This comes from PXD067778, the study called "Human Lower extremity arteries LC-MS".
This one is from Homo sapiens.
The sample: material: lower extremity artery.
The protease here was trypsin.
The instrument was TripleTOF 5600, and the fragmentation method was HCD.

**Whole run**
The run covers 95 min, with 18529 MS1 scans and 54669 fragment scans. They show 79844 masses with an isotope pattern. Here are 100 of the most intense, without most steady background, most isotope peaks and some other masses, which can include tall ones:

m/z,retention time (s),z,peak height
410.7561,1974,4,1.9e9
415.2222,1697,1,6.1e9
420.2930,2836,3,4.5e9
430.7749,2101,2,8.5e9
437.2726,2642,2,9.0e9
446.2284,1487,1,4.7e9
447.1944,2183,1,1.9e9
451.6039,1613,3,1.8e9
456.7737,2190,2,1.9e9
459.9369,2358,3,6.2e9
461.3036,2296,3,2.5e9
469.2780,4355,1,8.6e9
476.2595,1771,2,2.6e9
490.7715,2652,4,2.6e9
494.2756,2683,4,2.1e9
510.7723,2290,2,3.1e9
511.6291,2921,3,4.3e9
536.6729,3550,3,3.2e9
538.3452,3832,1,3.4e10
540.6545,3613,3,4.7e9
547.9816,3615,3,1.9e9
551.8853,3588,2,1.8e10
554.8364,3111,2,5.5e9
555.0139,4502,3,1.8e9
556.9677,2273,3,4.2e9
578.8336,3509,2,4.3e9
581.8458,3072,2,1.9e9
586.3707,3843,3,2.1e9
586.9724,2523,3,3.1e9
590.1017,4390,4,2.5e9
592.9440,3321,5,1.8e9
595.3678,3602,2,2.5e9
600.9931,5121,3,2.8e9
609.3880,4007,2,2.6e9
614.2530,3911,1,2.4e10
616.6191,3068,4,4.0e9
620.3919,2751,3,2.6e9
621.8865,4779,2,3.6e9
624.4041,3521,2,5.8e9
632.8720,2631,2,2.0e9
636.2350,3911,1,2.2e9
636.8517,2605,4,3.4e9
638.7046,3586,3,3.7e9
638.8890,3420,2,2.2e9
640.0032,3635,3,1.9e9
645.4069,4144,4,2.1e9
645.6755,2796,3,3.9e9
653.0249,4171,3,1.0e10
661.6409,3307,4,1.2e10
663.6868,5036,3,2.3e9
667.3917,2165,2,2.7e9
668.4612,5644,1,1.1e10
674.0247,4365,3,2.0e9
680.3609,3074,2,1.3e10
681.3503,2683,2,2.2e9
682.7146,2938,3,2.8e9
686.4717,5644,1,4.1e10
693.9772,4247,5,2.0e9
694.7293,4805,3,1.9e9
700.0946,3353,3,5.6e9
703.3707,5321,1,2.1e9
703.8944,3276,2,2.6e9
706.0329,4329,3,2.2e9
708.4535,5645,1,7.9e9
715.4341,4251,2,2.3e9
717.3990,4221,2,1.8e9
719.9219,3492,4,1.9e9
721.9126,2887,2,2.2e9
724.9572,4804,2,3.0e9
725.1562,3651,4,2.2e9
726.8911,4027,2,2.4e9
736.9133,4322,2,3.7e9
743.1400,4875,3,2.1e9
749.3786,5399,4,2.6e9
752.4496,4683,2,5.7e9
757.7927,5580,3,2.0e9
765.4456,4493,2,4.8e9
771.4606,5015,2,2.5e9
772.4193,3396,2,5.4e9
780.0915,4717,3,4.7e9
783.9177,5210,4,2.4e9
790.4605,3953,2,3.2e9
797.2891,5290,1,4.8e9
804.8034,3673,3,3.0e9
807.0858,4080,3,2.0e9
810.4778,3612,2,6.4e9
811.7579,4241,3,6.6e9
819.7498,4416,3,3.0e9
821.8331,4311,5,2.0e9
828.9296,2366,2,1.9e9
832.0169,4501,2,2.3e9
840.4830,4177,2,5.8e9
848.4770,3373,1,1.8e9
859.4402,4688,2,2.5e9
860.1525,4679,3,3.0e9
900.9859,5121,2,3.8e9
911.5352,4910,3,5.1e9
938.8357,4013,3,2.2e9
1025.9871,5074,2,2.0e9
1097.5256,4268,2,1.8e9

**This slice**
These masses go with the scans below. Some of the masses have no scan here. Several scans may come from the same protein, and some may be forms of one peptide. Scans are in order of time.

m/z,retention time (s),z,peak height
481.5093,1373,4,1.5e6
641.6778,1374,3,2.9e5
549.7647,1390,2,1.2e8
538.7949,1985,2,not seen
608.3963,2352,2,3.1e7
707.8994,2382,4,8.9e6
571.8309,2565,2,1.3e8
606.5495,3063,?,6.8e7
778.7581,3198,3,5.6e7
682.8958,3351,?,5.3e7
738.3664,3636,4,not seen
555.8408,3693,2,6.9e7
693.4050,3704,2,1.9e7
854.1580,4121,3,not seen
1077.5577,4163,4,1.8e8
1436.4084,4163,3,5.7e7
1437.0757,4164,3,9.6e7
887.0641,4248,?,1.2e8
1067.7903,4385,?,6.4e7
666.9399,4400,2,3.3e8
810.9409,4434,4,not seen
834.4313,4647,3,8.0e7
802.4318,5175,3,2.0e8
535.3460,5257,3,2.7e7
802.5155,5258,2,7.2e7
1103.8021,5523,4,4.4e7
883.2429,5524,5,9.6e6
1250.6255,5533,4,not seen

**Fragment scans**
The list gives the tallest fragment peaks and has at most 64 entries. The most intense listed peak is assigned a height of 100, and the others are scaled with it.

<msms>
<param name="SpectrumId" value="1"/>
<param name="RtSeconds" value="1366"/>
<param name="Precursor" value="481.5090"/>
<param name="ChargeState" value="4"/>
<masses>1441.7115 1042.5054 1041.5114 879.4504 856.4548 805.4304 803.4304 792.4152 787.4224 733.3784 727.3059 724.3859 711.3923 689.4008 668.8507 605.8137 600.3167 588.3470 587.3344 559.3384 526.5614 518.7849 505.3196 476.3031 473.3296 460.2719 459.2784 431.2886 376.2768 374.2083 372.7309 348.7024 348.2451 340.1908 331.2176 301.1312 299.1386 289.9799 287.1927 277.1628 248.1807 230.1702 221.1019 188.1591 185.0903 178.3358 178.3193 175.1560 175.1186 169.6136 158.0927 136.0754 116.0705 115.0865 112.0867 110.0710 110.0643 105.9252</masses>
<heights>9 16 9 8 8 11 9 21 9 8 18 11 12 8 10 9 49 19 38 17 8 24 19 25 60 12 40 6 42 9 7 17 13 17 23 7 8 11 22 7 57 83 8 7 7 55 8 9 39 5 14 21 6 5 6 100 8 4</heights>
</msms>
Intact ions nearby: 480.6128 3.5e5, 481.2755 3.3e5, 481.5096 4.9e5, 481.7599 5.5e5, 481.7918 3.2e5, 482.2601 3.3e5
Suggested sequence: [TMT6plex]-TQQHYYERDPK[TMT6plex]
Match confidence: firm
Could also be: none close
From: Glycogen phosphorylase, brain form (PYGB, P11216)
Fragment annotation:
m/z 110.07: immonium H
m/z 112.09: immonium R-NH3
m/z 136.08: immonium Y
m/z 230.17: tag ion
m/z 301.13: internal HY
m/z 331.22: b1
m/z 372.73: y4(2+)
m/z 376.28: y1
m/z 431.29: a2
m/z 459.28: b2
m/z 473.33: y2
m/z 518.78: y6(2+)
m/z 559.34: a3
m/z 587.33: b3
m/z 588.35: y3
m/z 600.32: y7(2+)
m/z 668.85: y8(2+)
m/z 724.39: b4

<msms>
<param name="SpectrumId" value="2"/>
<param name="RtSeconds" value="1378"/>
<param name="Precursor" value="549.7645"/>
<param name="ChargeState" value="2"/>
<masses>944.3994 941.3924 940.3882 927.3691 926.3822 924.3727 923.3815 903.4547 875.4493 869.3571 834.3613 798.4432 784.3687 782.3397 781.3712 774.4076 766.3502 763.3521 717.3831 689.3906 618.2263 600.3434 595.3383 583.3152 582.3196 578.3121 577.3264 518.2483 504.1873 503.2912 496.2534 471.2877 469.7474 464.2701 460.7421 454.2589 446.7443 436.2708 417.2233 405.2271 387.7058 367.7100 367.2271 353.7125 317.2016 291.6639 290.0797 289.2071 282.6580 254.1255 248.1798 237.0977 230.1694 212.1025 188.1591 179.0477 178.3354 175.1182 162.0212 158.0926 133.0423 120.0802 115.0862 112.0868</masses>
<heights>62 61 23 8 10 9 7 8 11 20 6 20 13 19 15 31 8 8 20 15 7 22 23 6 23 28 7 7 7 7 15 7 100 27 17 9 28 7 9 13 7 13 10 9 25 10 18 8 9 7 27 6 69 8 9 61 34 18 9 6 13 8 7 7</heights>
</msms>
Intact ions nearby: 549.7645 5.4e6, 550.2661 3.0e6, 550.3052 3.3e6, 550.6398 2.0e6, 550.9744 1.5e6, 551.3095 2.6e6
Suggested sequence: [TMT6plex]-SFNRGEC[Carbamidomethyl]
Match confidence: firm
Could also be: none close
From: Immunoglobulin kappa constant (IGKC, P01834) (or a close relative)
Fragment annotation:
m/z 112.09: immonium R-NH3
m/z 120.08: immonium F
m/z 133.04: immonium C(cam)
m/z 179.05: y1
m/z 230.17: tag ion
m/z 289.21: a1
m/z 290.08: y2-H2O
m/z 317.20: b1
m/z 367.71: b4(2+)
m/z 387.71: b5-NH3(2+)
m/z 436.27: a2
m/z 460.74: b6(2+)
m/z 464.27: b2
m/z 504.19: y4-NH3
m/z 578.31: b3
m/z 618.23: y5-NH3
m/z 717.38: b4-NH3
m/z 774.41: b5-NH3
m/z 903.45: b6-NH3
Another precursor seems to contribute: [TMT6plex]-HSQPATPTPLQSR, 3+, precursor 550.31. Ions: y1 175.12, b2 454.26, y4 503.29, b3 582.32, y5 600.34, y7 798.44

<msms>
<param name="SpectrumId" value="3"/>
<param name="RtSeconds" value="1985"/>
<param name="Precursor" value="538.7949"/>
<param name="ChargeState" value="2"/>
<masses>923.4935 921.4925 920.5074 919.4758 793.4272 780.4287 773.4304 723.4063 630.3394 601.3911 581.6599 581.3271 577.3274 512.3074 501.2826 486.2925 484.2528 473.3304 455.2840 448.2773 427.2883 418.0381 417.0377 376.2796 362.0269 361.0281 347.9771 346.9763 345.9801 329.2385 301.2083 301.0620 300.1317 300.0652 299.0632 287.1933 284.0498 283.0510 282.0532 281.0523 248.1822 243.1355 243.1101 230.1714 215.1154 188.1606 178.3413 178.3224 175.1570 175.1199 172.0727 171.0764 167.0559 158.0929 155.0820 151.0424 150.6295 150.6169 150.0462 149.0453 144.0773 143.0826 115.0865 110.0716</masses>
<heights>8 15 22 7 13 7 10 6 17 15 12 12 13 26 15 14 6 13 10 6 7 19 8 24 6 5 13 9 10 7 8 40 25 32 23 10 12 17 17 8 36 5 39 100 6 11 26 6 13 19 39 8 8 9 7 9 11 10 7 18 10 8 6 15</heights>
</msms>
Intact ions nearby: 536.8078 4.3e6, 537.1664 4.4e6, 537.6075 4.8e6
Suggested sequence: not identified

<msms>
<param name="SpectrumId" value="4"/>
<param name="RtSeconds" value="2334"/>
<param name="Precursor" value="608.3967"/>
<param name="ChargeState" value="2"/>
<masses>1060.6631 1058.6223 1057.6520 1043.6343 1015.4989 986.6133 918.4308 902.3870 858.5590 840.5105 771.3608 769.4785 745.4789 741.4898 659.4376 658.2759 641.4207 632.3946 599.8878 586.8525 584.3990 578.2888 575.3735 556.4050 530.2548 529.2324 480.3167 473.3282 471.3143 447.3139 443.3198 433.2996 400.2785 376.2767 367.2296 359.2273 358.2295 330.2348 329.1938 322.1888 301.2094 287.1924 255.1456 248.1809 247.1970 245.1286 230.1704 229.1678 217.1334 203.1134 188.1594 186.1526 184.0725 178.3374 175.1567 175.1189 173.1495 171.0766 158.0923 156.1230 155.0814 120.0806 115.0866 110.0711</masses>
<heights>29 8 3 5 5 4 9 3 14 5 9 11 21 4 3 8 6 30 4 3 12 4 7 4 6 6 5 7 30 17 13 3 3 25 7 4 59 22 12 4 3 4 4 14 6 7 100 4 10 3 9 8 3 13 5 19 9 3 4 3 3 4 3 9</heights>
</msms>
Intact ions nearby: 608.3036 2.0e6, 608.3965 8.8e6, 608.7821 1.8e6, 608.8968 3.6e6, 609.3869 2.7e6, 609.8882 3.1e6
Suggested sequence: [TMT6plex]-QIIGQAK[TMT6plex]
Match confidence: firm
Could also be: none close
From: Cytochrome c oxidase subunit NDUFA4 (NDUFA4, O00483)
Fragment annotation:
m/z 230.17: tag ion
m/z 330.23: a1
m/z 358.23: b1
m/z 376.28: y1
m/z 443.32: a2
m/z 447.31: y2
m/z 471.31: b2
m/z 556.41: a3
m/z 575.37: y3
m/z 584.40: b3
m/z 599.89: parent-NH3(2+)
m/z 632.39: y4
m/z 641.42: b4
m/z 745.48: y5
m/z 769.48: b5
m/z 840.51: b6
m/z 858.56: y6

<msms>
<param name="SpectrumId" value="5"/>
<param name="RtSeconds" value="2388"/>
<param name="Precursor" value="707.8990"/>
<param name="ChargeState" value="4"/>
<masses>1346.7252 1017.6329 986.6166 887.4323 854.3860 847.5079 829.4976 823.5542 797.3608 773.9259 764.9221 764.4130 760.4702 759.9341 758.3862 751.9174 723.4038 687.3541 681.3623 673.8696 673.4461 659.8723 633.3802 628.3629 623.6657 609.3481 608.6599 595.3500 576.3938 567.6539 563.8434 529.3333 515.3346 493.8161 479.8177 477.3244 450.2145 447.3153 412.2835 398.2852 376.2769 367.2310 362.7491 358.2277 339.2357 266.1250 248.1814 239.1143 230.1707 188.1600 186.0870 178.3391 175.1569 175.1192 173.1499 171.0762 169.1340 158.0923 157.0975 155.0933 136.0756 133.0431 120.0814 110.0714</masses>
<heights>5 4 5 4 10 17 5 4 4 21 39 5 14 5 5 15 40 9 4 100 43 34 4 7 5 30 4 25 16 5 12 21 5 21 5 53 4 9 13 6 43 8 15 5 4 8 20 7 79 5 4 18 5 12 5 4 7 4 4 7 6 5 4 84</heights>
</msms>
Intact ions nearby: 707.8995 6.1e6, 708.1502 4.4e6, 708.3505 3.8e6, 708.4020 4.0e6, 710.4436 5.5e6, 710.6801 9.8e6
Suggested sequence: [TMT6plex]-HK[TMT6plex]VYAC[Carbamidomethyl]EVTHQGLSSPVTK[TMT6plex]
Match confidence: firm
Could also be: none close
From: Immunoglobulin kappa constant (IGKC, P01834) (or a close relative)
Fragment annotation:
m/z 110.07: immonium H
m/z 133.04: immonium C(cam)
m/z 136.08: immonium Y
m/z 158.09: internal QG-CO
m/z 186.09: internal QG
m/z 230.17: tag ion
m/z 239.11: internal TH
m/z 266.13: internal HQ
m/z 339.24: a1
m/z 362.75: b2(2+)
m/z 367.23: b1
m/z 376.28: y1
m/z 412.28: b3(2+)
m/z 477.32: y2
m/z 493.82: b4(2+)
m/z 529.33: b5(2+)
m/z 576.39: y3
m/z 609.35: b6(2+)
m/z 623.67: b12(3+)
m/z 673.45: y4
m/z 673.87: b7(2+)
m/z 723.40: b8(2+)
m/z 760.47: y5
m/z 764.92: b9-H2O(2+)
m/z 773.93: b9(2+)
m/z 823.55: b3
m/z 829.50: y6-H2O
m/z 847.51: y6
m/z 986.62: b4
m/z 1017.63: y8
m/z 1346.73: b7

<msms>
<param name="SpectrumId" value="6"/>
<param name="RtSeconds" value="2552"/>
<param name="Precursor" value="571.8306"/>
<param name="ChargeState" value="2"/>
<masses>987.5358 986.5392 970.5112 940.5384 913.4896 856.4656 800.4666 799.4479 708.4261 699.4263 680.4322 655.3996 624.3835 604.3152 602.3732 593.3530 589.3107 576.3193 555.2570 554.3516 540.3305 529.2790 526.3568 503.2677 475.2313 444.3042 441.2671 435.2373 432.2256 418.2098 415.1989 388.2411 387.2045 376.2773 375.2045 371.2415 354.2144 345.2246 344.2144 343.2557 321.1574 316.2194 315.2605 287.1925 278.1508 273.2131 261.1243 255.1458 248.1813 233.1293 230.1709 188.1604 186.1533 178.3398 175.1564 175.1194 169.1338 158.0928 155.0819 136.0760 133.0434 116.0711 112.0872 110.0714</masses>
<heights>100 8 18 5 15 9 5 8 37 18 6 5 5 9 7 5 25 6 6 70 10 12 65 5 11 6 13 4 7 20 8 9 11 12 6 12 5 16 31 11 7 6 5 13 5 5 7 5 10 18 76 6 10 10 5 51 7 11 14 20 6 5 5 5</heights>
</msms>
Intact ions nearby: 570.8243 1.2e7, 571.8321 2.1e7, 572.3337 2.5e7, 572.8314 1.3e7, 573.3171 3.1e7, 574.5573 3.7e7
Suggested sequence: [TMT6plex]-GGPLPGPYR
Match confidence: firm
Could also be: none close
From: Carbonic anhydrase 3 (CA3, P07451)
Fragment annotation:
m/z 112.09: immonium R-NH3
m/z 136.08: immonium Y
m/z 158.09: y1-NH3
m/z 175.12: y1
m/z 230.17: tag ion
m/z 287.19: b1
m/z 316.22: a2
m/z 321.16: y2-NH3
m/z 344.21: b2
m/z 415.20: internal PGPY
m/z 418.21: y3-NH3
m/z 435.24: y3
m/z 441.27: b3
m/z 475.23: y4-NH3
m/z 526.36: a4
m/z 554.35: b4
m/z 589.31: y5
m/z 680.43: a6
m/z 708.43: b6
m/z 799.45: y7
m/z 856.47: y8

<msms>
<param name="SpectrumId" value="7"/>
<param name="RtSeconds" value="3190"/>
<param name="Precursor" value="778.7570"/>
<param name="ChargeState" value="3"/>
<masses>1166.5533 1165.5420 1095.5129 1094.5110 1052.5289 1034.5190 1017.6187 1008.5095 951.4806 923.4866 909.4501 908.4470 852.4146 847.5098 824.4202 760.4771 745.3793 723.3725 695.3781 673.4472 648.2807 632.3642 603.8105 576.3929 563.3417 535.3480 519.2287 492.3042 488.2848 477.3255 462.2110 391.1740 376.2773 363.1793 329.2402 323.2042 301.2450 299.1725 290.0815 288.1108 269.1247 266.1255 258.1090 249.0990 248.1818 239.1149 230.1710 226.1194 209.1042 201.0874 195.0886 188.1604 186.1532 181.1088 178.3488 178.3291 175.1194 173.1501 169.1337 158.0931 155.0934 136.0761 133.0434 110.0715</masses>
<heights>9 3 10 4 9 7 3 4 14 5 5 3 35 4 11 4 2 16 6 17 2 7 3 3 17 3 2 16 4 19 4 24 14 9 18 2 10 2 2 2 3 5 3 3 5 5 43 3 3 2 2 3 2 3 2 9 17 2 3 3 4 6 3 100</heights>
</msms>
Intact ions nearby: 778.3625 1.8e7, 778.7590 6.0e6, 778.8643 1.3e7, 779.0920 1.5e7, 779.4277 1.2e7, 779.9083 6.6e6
Compared with scan 5, this peptide measures about 494.32 Da lighter. Recurring here: that scan's y1, y2, y3, y4, y5, y6 and y8. Moved by the same mass: scan 5's b3 to 329.24 (b1 here), b4 to 492.30 (b2 here), b7 to 852.41 (b5 here).
Suggested sequence: [TMT6plex]-VYAC[Carbamidomethyl]EVTHQGLSSPVTK[TMT6plex]
Match confidence: firm
Could also be: none close
From: Immunoglobulin kappa constant (IGKC, P01834) (or a close relative)
Fragment annotation:
m/z 110.07: immonium H
m/z 133.04: immonium C(cam)
m/z 136.08: immonium Y
m/z 230.17: tag ion
m/z 239.11: internal TH
m/z 266.13: internal HQ
m/z 290.08: internal C[Carbamidomethyl]E
m/z 299.17: internal QGL
m/z 301.25: a1
m/z 329.24: b1
m/z 376.28: y1
m/z 477.33: y2
m/z 492.30: b2
m/z 535.35: a3
m/z 563.34: b3
m/z 576.39: y3
m/z 673.45: y4
m/z 695.38: a4
m/z 723.37: b4
m/z 760.48: y5
m/z 824.42: a5
m/z 847.51: y6
m/z 852.41: b5
m/z 923.49: a6
m/z 951.48: b6
m/z 1017.62: y8
m/z 1034.52: b7-H2O
m/z 1052.53: b7

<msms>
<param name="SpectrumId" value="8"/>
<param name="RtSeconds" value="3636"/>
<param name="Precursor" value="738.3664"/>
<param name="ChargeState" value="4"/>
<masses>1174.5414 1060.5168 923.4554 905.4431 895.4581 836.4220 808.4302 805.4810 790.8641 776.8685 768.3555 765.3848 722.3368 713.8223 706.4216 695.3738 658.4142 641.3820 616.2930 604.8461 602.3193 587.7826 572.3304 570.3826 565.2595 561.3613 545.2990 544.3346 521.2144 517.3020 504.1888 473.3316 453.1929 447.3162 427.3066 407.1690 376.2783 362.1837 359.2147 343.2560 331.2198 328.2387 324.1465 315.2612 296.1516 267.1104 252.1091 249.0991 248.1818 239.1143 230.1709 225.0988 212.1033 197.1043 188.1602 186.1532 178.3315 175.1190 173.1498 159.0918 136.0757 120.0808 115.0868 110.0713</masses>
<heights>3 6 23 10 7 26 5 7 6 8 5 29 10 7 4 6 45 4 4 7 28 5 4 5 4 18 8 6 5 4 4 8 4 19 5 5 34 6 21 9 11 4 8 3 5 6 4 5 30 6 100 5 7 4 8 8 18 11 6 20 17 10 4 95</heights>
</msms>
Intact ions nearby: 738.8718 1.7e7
Suggested sequence: [TMT6plex]-EWGYASHNGPDHWHELFPNAK[TMT6plex]
Match confidence: firm
Could also be: none close
From: Carbonic anhydrase 3 (CA3, P07451)
Fragment annotation:
m/z 110.07: immonium H
m/z 120.08: immonium F
m/z 136.08: immonium Y
m/z 159.09: immonium W
m/z 197.10: internal SH-CO
m/z 212.10: internal PN
m/z 225.10: internal SH
m/z 230.17: tag ion
m/z 239.11: internal HE-CO
m/z 249.10: internal HE-H2O
m/z 252.11: internal HN
m/z 267.11: internal HE
m/z 296.15: internal HW-CO
m/z 324.15: internal HW
m/z 331.22: a1
m/z 359.21: b1
m/z 376.28: y1
m/z 407.17: internal GPDH
m/z 447.32: y2
m/z 453.19: internal WHE
m/z 517.30: a2
m/z 544.33: y3-NH3
m/z 545.30: b2
m/z 561.36: y3
m/z 587.78: b8(2+)
m/z 602.32: b3
m/z 616.29: b9(2+)
m/z 641.38: y4-NH3
m/z 658.41: y4
m/z 713.82: b11-NH3(2+)
m/z 722.34: b11(2+)
m/z 765.38: b4
m/z 790.86: b12(2+)
m/z 805.48: y5
m/z 808.43: a5
m/z 836.42: b5
m/z 895.46: a6
m/z 905.44: b6-H2O
m/z 923.46: b6
m/z 1060.52: b7

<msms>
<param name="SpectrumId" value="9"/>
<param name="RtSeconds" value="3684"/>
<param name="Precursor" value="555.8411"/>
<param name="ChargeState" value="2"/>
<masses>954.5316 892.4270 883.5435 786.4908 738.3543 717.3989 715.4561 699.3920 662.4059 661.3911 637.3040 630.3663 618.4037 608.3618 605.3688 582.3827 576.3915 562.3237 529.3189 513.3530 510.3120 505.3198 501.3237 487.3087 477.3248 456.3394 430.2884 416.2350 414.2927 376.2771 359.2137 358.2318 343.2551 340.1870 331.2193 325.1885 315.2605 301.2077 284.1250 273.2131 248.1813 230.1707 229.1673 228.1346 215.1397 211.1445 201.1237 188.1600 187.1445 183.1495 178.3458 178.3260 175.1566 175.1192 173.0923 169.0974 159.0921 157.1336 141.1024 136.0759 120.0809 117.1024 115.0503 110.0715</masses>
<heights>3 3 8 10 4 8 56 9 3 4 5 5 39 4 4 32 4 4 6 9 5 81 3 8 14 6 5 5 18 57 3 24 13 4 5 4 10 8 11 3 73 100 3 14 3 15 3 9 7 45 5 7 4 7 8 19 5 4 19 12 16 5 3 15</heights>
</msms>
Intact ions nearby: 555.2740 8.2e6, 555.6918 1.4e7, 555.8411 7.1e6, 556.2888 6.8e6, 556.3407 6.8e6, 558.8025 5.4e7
Suggested sequence: unidentified

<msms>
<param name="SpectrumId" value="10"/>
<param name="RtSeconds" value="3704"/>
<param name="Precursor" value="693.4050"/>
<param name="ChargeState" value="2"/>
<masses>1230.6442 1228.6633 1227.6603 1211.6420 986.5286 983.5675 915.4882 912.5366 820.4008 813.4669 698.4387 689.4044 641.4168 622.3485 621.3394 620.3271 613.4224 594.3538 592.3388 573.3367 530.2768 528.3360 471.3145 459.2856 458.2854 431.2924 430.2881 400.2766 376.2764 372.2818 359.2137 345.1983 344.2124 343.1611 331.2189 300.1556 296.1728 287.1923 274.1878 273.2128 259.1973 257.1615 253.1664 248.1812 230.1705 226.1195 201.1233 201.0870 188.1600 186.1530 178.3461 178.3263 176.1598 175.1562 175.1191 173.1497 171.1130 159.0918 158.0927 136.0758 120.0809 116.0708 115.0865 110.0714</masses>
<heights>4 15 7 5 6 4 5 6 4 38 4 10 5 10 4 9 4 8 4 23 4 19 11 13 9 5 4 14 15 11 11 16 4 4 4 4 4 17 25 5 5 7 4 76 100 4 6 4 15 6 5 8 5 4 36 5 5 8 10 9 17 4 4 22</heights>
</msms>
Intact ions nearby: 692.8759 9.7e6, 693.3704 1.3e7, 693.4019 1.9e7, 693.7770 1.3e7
Suggested sequence: [TMT6plex]-GLAGLGDVAEVR
Match confidence: firm
Could also be: none close
From: Glycogen phosphorylase, brain form (PYGB, P11216)
Fragment annotation:
m/z 158.09: y1-NH3
m/z 175.12: y1
m/z 230.17: tag ion
m/z 257.16: y2-NH3
m/z 259.20: a1
m/z 274.19: y2
m/z 287.19: b1
m/z 300.16: internal VAE
m/z 343.16: internal GLGD
m/z 372.28: a2
m/z 400.28: b2
m/z 471.31: b3
m/z 528.34: b4
m/z 573.34: y5
m/z 613.42: a5
m/z 641.42: b5
m/z 698.44: b6
m/z 813.47: b7
m/z 912.54: b8
m/z 915.49: y9
m/z 983.57: b9
m/z 986.53: y10

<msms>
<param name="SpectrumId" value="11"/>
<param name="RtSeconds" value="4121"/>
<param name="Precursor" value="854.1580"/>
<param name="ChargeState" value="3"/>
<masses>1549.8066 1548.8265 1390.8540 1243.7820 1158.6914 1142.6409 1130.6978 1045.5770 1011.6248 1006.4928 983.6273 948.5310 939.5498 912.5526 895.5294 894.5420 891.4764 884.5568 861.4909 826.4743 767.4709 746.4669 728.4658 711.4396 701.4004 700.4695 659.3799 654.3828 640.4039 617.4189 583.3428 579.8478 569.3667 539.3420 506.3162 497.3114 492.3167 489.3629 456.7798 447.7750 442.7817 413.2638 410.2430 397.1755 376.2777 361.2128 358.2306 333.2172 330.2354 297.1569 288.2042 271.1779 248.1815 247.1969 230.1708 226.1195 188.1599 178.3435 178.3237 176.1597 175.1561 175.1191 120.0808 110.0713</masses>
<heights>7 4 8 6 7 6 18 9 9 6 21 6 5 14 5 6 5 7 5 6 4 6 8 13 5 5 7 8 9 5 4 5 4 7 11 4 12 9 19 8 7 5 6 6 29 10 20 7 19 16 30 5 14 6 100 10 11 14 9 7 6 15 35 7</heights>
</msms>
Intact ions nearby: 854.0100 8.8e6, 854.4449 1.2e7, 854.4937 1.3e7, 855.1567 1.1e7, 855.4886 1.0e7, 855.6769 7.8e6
Suggested sequence: [TMT6plex]-RTVAAPSVFIFPPSDEQLK[TMT6plex]
Match confidence: firm
Could also be: none close
From: Immunoglobulin kappa constant (IGKC, P01834)
Fragment annotation:
m/z 120.08: immonium F
m/z 230.17: tag ion
m/z 376.28: y1
m/z 397.18: internal PPSD
m/z 413.26: b6(2+)
m/z 447.78: b7-H2O(2+)
m/z 456.78: b7(2+)
m/z 489.36: y2
m/z 497.31: b8-H2O(2+)
m/z 506.32: b8(2+)
m/z 569.37: b3-NH3
m/z 579.85: b9(2+)
m/z 617.42: y3
m/z 640.40: b4-NH3
m/z 700.47: a5
m/z 711.44: b5-NH3
m/z 728.47: b5
m/z 746.47: y4
m/z 861.49: y5
m/z 884.56: a7
m/z 894.54: b7-H2O
m/z 895.53: b7-NH3
m/z 912.55: b7
m/z 948.53: y6
m/z 983.63: a8
m/z 1011.62: b8
m/z 1045.58: y7
m/z 1130.70: a9
m/z 1142.64: y8
m/z 1158.69: b9

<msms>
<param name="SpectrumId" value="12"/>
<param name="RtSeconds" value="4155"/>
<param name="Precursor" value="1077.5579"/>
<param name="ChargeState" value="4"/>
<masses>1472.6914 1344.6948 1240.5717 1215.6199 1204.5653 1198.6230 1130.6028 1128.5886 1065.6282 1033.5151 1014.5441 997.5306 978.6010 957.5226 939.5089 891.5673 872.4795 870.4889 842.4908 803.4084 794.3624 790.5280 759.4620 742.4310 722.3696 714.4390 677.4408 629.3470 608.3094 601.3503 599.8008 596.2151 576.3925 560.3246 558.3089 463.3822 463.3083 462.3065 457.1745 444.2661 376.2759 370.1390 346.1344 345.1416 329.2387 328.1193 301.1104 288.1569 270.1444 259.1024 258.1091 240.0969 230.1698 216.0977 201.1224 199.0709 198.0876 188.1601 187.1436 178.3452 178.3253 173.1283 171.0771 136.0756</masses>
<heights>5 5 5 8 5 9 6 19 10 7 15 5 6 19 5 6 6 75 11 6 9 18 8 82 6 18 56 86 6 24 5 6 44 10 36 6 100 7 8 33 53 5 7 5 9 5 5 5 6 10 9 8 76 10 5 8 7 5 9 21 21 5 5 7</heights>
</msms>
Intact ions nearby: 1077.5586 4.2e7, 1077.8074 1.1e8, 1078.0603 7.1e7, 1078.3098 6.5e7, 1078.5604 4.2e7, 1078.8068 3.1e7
Suggested sequence: [TMT6plex]-VDNALQSGNSQESVTEQDSK[TMT6plex]DSTYSLSSTLTLSK[TMT6plex]
Match confidence: firm
Could also be: none close
From: Immunoglobulin kappa constant (IGKC, P01834) (or a close relative)
Fragment annotation:
m/z 136.08: immonium Y
m/z 173.13: internal VT-CO
m/z 198.09: internal QS-H2O
m/z 201.12: internal VT
m/z 216.10: internal QS
m/z 230.17: tag ion
m/z 240.10: internal QE-H2O
m/z 258.11: internal QE
m/z 259.10: internal SGN
m/z 270.14: internal SVT-H2O
m/z 288.16: internal SVT
m/z 329.24: b1
m/z 345.14: internal SQE
m/z 346.13: internal SGNS
m/z 376.28: y1
m/z 444.27: b2
m/z 463.31: y2
m/z 558.31: b3
m/z 560.32: internal DSK[TMT6plex]
m/z 576.39: y3
m/z 601.35: a4
m/z 629.35: b4
m/z 677.44: y4
m/z 714.44: a5
m/z 742.43: b5
m/z 790.53: y5
m/z 842.49: a6
m/z 870.49: b6
m/z 891.57: y6
m/z 939.51: b7-H2O
m/z 957.52: b7
m/z 978.60: y7
m/z 1014.54: b8
m/z 1065.63: y8
m/z 1128.59: b9
m/z 1215.62: b10

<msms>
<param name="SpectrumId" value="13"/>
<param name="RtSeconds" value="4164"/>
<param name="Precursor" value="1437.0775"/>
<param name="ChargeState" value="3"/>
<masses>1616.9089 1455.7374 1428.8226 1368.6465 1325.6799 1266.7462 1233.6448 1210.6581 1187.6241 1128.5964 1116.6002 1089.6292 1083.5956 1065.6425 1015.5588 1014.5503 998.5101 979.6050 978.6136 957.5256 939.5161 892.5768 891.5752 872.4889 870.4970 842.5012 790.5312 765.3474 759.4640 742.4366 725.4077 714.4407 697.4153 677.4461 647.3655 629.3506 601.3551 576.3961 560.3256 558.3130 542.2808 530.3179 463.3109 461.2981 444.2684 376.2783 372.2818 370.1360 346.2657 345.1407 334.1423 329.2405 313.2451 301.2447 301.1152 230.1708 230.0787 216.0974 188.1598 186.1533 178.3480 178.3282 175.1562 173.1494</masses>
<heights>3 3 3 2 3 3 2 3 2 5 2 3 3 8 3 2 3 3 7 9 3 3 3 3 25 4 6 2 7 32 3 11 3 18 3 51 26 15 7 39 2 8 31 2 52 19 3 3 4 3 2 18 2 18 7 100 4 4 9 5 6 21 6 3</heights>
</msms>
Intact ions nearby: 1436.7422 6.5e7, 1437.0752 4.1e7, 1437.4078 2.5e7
Suggested sequence: [TMT6plex]-VDNALQSGNSQESVTEQDSK[TMT6plex]DSTYSLSSTLTLSK[TMT6plex] as its M+2 isotope
Match confidence: firm
Could also be: none close
From: Immunoglobulin kappa constant (IGKC, P01834) (or a close relative)
Fragment annotation:
m/z 216.10: internal QS
m/z 230.08: internal DN
m/z 230.17: tag ion
m/z 301.12: internal DNA
m/z 301.24: a1
m/z 329.24: b1
m/z 345.14: internal SQE
m/z 376.28: y1
m/z 444.27: b2
m/z 463.31: y2
m/z 530.32: a3
m/z 558.31: b3
m/z 560.33: internal DSK[TMT6plex]
m/z 576.40: y3
m/z 601.36: a4
m/z 629.35: b4
m/z 647.37: internal SK[TMT6plex]DS
m/z 677.45: y4
m/z 714.44: a5
m/z 725.41: b5-NH3
m/z 742.44: b5
m/z 790.53: y5
m/z 842.50: a6
m/z 870.50: b6
m/z 891.58: y6
m/z 892.58: y6 isotope
m/z 939.52: b7-H2O
m/z 957.53: b7
m/z 978.61: y7
m/z 1014.55: b8
m/z 1015.56: b8 isotope
m/z 1065.64: y8
m/z 1128.60: b9
m/z 1325.68: b11-H2O
m/z 1428.82: y11
m/z 1616.91: y13

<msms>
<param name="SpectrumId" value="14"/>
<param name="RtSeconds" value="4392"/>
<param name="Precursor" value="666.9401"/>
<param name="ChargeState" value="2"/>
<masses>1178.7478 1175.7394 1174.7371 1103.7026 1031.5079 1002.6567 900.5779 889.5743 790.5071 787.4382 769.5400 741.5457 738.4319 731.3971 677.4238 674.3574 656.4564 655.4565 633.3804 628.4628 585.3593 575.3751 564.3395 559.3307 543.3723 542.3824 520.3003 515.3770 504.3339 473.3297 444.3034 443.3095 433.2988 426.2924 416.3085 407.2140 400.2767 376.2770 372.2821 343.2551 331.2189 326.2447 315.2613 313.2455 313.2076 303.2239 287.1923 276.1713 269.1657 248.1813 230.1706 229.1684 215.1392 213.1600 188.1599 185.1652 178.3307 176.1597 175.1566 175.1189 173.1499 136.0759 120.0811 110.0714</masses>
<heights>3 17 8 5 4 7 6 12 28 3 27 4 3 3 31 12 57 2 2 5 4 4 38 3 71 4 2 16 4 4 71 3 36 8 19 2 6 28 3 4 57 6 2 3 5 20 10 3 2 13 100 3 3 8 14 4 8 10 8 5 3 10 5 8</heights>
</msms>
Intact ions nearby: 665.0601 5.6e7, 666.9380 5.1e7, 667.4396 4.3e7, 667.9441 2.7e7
Suggested sequence: [TMT6plex]-TLVLLMGK[TMT6plex]
Match confidence: firm
Could also be: none close
From: Profilin-1 (PFN1, P07737)
Fragment annotation:
m/z 185.17: internal LV-CO
m/z 213.16: internal LV
m/z 230.17: tag ion
m/z 303.22: a1
m/z 326.24: internal LVL
m/z 331.22: b1
m/z 376.28: y1
m/z 416.31: a2
m/z 426.29: b2-H2O
m/z 433.30: y2
m/z 444.30: b2
m/z 515.38: a3
m/z 543.37: b3
m/z 564.34: y3
m/z 628.46: a4
m/z 656.46: b4
m/z 677.42: y4
m/z 741.55: a5
m/z 769.54: b5
m/z 790.51: y5
m/z 889.57: y6
m/z 900.58: b6
m/z 1002.66: y7

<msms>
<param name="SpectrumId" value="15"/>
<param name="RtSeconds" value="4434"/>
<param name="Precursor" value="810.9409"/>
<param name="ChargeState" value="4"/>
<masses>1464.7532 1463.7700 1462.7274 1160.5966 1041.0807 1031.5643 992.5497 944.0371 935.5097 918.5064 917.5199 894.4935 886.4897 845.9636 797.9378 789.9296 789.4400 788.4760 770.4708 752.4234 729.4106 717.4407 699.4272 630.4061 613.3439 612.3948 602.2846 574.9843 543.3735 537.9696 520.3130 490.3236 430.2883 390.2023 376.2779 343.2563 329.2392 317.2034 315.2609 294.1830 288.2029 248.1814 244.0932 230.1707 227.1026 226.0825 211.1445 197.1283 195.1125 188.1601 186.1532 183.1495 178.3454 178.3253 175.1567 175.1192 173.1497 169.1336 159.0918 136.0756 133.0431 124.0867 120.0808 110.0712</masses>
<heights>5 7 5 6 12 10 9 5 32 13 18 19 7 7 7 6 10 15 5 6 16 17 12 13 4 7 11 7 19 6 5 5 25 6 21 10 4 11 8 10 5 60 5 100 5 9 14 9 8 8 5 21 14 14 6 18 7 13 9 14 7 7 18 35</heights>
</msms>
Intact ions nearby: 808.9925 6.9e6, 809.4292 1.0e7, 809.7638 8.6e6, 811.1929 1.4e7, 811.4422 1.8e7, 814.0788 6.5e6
Suggested sequence: [TMT6plex]-SLLSSAENEPPVPLVSNWRPPQPINNR
Match confidence: firm
Could also be: none close
From: Carbonic anhydrase 3 (CA3, P07451)
Fragment annotation:
m/z 159.09: immonium W
m/z 175.12: y1
m/z 230.17: tag ion
m/z 294.18: internal PPV
m/z 317.20: b1
m/z 430.29: b2
m/z 543.37: b3
m/z 612.39: b4-H2O
m/z 613.34: y5
m/z 630.41: b4
m/z 699.43: b5-H2O
m/z 717.44: b5
m/z 770.47: b6-H2O
m/z 788.48: b6
m/z 845.96: y14(2+)
m/z 894.49: y15(2+)
m/z 917.52: b7
m/z 935.51: y8
m/z 944.04: y16(2+)
m/z 992.55: y17(2+)
m/z 1031.56: b8
m/z 1041.08: y18(2+)
m/z 1160.60: b9

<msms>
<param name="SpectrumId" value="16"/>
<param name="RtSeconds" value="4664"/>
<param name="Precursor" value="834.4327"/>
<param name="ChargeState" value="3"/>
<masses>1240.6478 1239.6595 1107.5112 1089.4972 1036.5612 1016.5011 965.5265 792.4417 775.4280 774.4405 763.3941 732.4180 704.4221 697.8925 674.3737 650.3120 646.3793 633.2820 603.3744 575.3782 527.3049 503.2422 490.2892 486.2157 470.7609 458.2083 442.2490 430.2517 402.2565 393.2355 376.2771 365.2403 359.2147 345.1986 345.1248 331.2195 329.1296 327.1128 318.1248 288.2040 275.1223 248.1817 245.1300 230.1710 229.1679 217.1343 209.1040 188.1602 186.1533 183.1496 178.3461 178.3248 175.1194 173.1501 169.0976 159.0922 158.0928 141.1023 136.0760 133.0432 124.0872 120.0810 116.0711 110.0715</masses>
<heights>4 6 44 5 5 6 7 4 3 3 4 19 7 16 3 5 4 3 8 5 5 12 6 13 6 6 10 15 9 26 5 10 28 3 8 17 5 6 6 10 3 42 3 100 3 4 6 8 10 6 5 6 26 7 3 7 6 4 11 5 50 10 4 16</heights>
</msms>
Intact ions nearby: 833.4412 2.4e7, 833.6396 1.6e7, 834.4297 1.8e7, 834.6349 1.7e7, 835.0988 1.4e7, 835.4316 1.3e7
Suggested sequence: [TMT6plex]-EAPFTK[TMT6plex]FDPSC[Carbamidomethyl]LFPAC[Carbamidomethyl]R
Match confidence: firm
Could also be: none close
From: Carbonic anhydrase 3 (CA3, P07451)
Fragment annotation:
m/z 120.08: immonium F
m/z 133.04: immonium C(cam)
m/z 158.09: y1-NH3
m/z 175.12: y1
m/z 230.17: tag ion
m/z 318.12: y2-NH3
m/z 327.11: internal PSC[Carbamidomethyl]-H2O
m/z 329.13: internal PAC[Carbamidomethyl]
m/z 331.22: a1
m/z 345.12: internal PSC[Carbamidomethyl]
m/z 359.21: b1
m/z 402.26: a2
m/z 430.25: b2
m/z 458.21: internal PSC[Carbamidomethyl]L
m/z 486.22: y4-NH3
m/z 503.24: y4
m/z 527.30: b3
m/z 633.28: y5-NH3
m/z 646.38: a4
m/z 650.31: y5
m/z 674.37: b4
m/z 697.89: b8(2+)
m/z 763.39: y6
m/z 775.43: b5
m/z 1089.50: y9-H2O
m/z 1107.51: y9

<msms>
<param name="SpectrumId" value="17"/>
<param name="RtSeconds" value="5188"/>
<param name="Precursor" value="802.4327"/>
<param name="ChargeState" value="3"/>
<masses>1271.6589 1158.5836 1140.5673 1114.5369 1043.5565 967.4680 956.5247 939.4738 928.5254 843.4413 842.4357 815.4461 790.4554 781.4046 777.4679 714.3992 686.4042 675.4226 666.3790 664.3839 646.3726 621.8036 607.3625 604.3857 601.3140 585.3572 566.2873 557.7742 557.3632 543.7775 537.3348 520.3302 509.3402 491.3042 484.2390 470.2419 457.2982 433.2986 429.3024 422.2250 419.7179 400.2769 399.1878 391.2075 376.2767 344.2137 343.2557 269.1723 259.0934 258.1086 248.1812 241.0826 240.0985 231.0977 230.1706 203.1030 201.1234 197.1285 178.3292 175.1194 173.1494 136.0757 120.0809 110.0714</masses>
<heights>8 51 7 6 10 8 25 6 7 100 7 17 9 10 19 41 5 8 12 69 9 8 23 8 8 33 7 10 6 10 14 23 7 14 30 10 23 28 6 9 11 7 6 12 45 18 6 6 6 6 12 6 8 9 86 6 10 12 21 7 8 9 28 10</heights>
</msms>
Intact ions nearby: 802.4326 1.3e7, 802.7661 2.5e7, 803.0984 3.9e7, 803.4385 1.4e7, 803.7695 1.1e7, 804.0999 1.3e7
Suggested sequence: [TMT6plex]-IGHEN[Deamidated]GEFQIFLDALDK[TMT6plex]
Match confidence: firm
Could also be: none close
From: Carbonic anhydrase 3 (CA3, P07451)
Fragment annotation:
m/z 110.07: immonium H
m/z 120.08: immonium F
m/z 230.17: tag ion
m/z 269.17: b3(2+)
m/z 343.26: b1
m/z 376.28: y1
m/z 391.21: b5(2+)
m/z 400.28: b2
m/z 419.72: b6(2+)
m/z 484.24: b7(2+)
m/z 491.30: y2
m/z 509.34: a3
m/z 537.33: b3
m/z 557.77: b8(2+)
m/z 604.39: y3
m/z 621.80: b9(2+)
m/z 646.37: y9(2+)
m/z 666.38: b4
m/z 675.42: y4
m/z 781.40: b5
m/z 790.46: y5
m/z 939.47: a7
m/z 967.47: b7
m/z 1114.54: b8

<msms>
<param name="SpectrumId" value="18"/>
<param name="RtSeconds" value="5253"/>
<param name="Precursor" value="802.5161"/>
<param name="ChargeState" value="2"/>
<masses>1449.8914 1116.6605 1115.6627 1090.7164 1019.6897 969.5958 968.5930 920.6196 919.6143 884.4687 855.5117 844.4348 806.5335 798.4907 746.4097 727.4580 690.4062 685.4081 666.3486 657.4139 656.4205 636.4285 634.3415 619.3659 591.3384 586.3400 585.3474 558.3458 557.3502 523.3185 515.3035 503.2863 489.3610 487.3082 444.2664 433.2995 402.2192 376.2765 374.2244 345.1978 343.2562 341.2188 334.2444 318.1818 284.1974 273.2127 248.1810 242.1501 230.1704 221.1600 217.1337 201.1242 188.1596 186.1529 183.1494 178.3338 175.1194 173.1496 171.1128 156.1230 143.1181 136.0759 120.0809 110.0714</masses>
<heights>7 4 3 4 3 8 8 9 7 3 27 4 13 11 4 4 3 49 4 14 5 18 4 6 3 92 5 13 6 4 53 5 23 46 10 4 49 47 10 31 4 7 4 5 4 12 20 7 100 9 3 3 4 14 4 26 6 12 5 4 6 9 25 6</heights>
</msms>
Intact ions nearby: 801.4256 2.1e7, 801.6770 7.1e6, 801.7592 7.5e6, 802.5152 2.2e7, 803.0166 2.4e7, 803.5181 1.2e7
Suggested sequence: [TMT6plex]-DGIAVIGIFLK[TMT6plex]
Match confidence: good
Could also be: [TMT6plex]-DGLAVLGIFLK[TMT6plex] (speculative)
Mass alone cannot separate the I and L versions.
From: Carbonic anhydrase 3 (CA3, P07451) (or a close relative)
Fragment annotation, assuming the first:
m/z 120.08: immonium F
m/z 143.12: internal GI-CO
m/z 171.11: internal GI
m/z 230.17: tag ion
m/z 242.15: internal GIA
m/z 284.20: internal IAV
m/z 318.18: internal GIF
m/z 341.22: internal GIAV
m/z 345.20: b1
m/z 374.22: a2
m/z 376.28: y1
m/z 402.22: b2
m/z 487.31: a3
m/z 489.36: y2
m/z 515.30: b3
m/z 558.35: a4
m/z 586.34: b4
m/z 636.43: y3
m/z 657.41: a5
m/z 685.41: b5
m/z 798.49: b6
m/z 806.53: y5
m/z 855.51: b7
m/z 919.61: y6
m/z 968.59: b8
m/z 969.60: b8 isotope
m/z 1115.66: b9
m/z 1116.66: b9 isotope

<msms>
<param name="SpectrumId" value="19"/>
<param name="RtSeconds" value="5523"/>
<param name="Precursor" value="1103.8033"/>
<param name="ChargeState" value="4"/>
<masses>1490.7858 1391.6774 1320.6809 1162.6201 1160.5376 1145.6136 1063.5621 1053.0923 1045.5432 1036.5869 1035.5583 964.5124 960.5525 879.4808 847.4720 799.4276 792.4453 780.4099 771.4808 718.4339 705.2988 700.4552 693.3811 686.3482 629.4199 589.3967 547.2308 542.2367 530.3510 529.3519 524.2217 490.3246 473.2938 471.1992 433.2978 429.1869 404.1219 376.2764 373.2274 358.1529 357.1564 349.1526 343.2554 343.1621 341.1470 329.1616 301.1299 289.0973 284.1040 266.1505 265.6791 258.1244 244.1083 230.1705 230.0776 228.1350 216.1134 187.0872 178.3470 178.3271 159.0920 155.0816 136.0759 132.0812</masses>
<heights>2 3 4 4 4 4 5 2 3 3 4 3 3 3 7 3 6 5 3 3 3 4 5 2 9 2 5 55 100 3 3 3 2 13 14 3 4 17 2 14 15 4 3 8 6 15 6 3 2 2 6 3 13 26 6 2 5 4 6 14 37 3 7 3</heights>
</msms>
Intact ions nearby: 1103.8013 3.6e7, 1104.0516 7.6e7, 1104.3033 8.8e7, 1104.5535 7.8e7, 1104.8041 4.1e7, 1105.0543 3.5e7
Suggested sequence: [Acetyl]-AGWNAYIDNLMADGTC[Carbamidomethyl]QDAAIVGYK[TMT6plex]DSPSVWAAVPGK[TMT6plex]
Match confidence: good
Could also be: none close
From: Profilin-1 (PFN1, P07737)
Fragment annotation:
m/z 136.08: immonium Y
m/z 155.08: internal PG
m/z 159.09: immonium W
m/z 216.11: internal GW-CO
m/z 228.14: internal NL
m/z 230.08: internal DN
m/z 230.17: tag ion
m/z 244.11: internal GW
m/z 258.12: internal WA
m/z 265.68: y3(2+)
m/z 289.10: internal C[Carbamidomethyl]Q
m/z 301.13: internal WN
m/z 329.16: a3
m/z 343.16: internal IDN
m/z 349.15: internal NAY
m/z 357.16: b3
m/z 358.15: internal GWN
m/z 376.28: y1
m/z 404.12: internal C[Carbamidomethyl]QD
m/z 429.19: internal GWNA
m/z 433.30: y2
m/z 471.20: b4
m/z 473.29: internal K[TMT6plex]D
m/z 524.22: b5-H2O
m/z 530.35: y3
m/z 542.24: b5
m/z 629.42: y4
m/z 693.38: internal GYK[TMT6plex]D
m/z 700.46: y5
m/z 705.30: b6
m/z 1160.54: b10

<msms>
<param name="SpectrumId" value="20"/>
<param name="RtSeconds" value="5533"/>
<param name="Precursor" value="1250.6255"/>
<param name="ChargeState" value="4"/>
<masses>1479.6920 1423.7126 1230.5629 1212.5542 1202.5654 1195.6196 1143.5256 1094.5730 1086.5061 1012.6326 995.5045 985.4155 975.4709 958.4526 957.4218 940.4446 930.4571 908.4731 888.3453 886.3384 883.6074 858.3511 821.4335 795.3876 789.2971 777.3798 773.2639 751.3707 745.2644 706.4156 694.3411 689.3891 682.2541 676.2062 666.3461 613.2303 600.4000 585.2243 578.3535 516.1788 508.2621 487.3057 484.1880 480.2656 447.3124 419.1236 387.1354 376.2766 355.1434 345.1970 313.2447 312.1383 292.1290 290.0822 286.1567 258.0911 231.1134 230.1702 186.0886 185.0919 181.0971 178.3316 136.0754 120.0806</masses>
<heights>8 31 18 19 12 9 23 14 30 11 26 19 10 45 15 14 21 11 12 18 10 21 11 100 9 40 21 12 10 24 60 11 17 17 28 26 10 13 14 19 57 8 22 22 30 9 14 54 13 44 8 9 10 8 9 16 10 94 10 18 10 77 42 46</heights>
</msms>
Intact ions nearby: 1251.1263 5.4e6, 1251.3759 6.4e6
Suggested sequence: [TMT6plex]-DYWTYQGSFTTPPC[Carbamidomethyl]EEC[Carbamidomethyl]IVWLLLK[TMT6plex]EPMTVSSDQMAK[TMT6plex] as its M+1 isotope
Match confidence: firm
Could also be: none close
From: Carbonic anhydrase 3 (CA3, P07451)
Fragment annotation:
m/z 120.08: immonium F
m/z 136.08: immonium Y
m/z 186.09: internal QG
m/z 230.17: tag ion
m/z 258.09: internal PC[Carbamidomethyl]
m/z 286.16: internal VW
m/z 290.08: internal C[Carbamidomethyl]E
m/z 292.13: internal YQ
m/z 345.20: b1
m/z 355.14: internal PPC[Carbamidomethyl]
m/z 376.28: y1
m/z 387.14: internal PC[Carbamidomethyl]E
m/z 419.12: internal C[Carbamidomethyl]EE
m/z 447.31: y2
m/z 480.27: a2
m/z 484.19: internal PPC[Carbamidomethyl]E
m/z 487.31: internal K[TMT6plex]E
m/z 508.26: b2
m/z 516.18: internal PC[Carbamidomethyl]EE
m/z 578.35: y3
m/z 613.23: internal PPC[Carbamidomethyl]EE
m/z 666.35: a3
m/z 676.21: internal PC[Carbamidomethyl]EEC[Carbamidomethyl]
m/z 689.39: y4-NH3
m/z 694.34: b3
m/z 706.42: y4
m/z 773.26: internal PPC[Carbamidomethyl]EEC[Carbamidomethyl]
m/z 777.38: b4-H2O
m/z 795.39: b4
m/z 821.43: y5
m/z 908.47: y6
m/z 930.46: a5
m/z 940.44: b5-H2O
m/z 958.45: b5
m/z 995.50: y7
m/z 1086.51: b6
m/z 1094.57: y8
m/z 1143.53: b7
m/z 1195.62: y9
m/z 1202.57: a8
m/z 1212.55: b8-H2O
m/z 1230.56: b8
m/z 1423.71: y11

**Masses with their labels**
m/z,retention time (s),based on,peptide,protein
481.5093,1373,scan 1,[TMT6plex]-TQQHYYERDPK[TMT6plex],PYGB
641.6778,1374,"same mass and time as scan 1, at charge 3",[TMT6plex]-TQQHYYERDPK[TMT6plex],PYGB
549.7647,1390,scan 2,[TMT6plex]-SFNRGEC[Carbamidomethyl],IGKC (or a close relative)
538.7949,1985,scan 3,unlabelled,-
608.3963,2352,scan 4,[TMT6plex]-QIIGQAK[TMT6plex],NDUFA4
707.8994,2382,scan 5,[TMT6plex]-HK[TMT6plex]VYAC[Carbamidomethyl]EVTHQGLSSPVTK[TMT6plex],IGKC (or a close relative)
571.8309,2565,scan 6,[TMT6plex]-GGPLPGPYR,CA3
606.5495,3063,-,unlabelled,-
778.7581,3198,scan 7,[TMT6plex]-VYAC[Carbamidomethyl]EVTHQGLSSPVTK[TMT6plex],IGKC (or a close relative)
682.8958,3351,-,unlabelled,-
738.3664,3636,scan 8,[TMT6plex]-EWGYASHNGPDHWHELFPNAK[TMT6plex],CA3
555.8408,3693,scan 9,unlabelled,-
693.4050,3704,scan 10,[TMT6plex]-GLAGLGDVAEVR,PYGB
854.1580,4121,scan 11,[TMT6plex]-RTVAAPSVFIFPPSDEQLK[TMT6plex],IGKC
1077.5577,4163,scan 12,[TMT6plex]-VDNALQSGNSQESVTEQDSK[TMT6plex]DSTYSLSSTLTLSK[TMT6plex],IGKC (or a close relative)
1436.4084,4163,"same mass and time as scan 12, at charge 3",[TMT6plex]-VDNALQSGNSQESVTEQDSK[TMT6plex]DSTYSLSSTLTLSK[TMT6plex],IGKC (or a close relative)
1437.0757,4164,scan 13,[TMT6plex]-VDNALQSGNSQESVTEQDSK[TMT6plex]DSTYSLSSTLTLSK[TMT6plex] as its M+2 isotope,IGKC (or a close relative)
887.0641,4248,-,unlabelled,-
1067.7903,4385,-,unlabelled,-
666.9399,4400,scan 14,[TMT6plex]-TLVLLMGK[TMT6plex],PFN1
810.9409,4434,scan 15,[TMT6plex]-SLLSSAENEPPVPLVSNWRPPQPINNR,CA3
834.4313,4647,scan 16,[TMT6plex]-EAPFTK[TMT6plex]FDPSC[Carbamidomethyl]LFPAC[Carbamidomethyl]R,CA3
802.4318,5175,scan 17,[TMT6plex]-IGHEN[Deamidated]GEFQIFLDALDK[TMT6plex],CA3
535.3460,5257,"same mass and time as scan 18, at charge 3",[TMT6plex]-DGIAVIGIFLK[TMT6plex],CA3 (or a close relative)
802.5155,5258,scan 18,[TMT6plex]-DGIAVIGIFLK[TMT6plex],CA3 (or a close relative)
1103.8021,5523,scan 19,[Acetyl]-AGWNAYIDNLMADGTC[Carbamidomethyl]QDAAIVGYK[TMT6plex]DSPSVWAAVPGK[TMT6plex],PFN1
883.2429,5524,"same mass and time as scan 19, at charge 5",[Acetyl]-AGWNAYIDNLMADGTC[Carbamidomethyl]QDAAIVGYK[TMT6plex]DSPSVWAAVPGK[TMT6plex],PFN1
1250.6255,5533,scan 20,[TMT6plex]-DYWTYQGSFTTPPC[Carbamidomethyl]EEC[Carbamidomethyl]IVWLLLK[TMT6plex]EPMTVSSDQMAK[TMT6plex] as its M+1 isotope,CA3

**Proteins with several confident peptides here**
- Scans 1 and 10: 2 peptides of Glycogen phosphorylase, brain form (PYGB, P11216). These scans cover residues 18-29 and 71-81 of its 843 residues.
- Scans 2, 5, 7, 11, 12 and 13: 5 peptides of Immunoglobulin kappa constant (IGKC, P01834). These scans cover residues 1-19, 43-76 and 82-107 of its 107 residues. 4 of the peptides could also come from a close relative.
- Scans 6, 8, 15, 16, 17, 18 and 20: 7 peptides of Carbonic anhydrase 3 (CA3, P07451). These scans cover residues 4-24, 81-89, 138-165, 172-224 and 227-253 of its 260 residues. 1 of the peptides could also come from a close relative.
- Scans 14 and 19: 2 peptides of Profilin-1 (PFN1, P07737). These scans cover residues 2-38 and 109-116 of its 140 residues.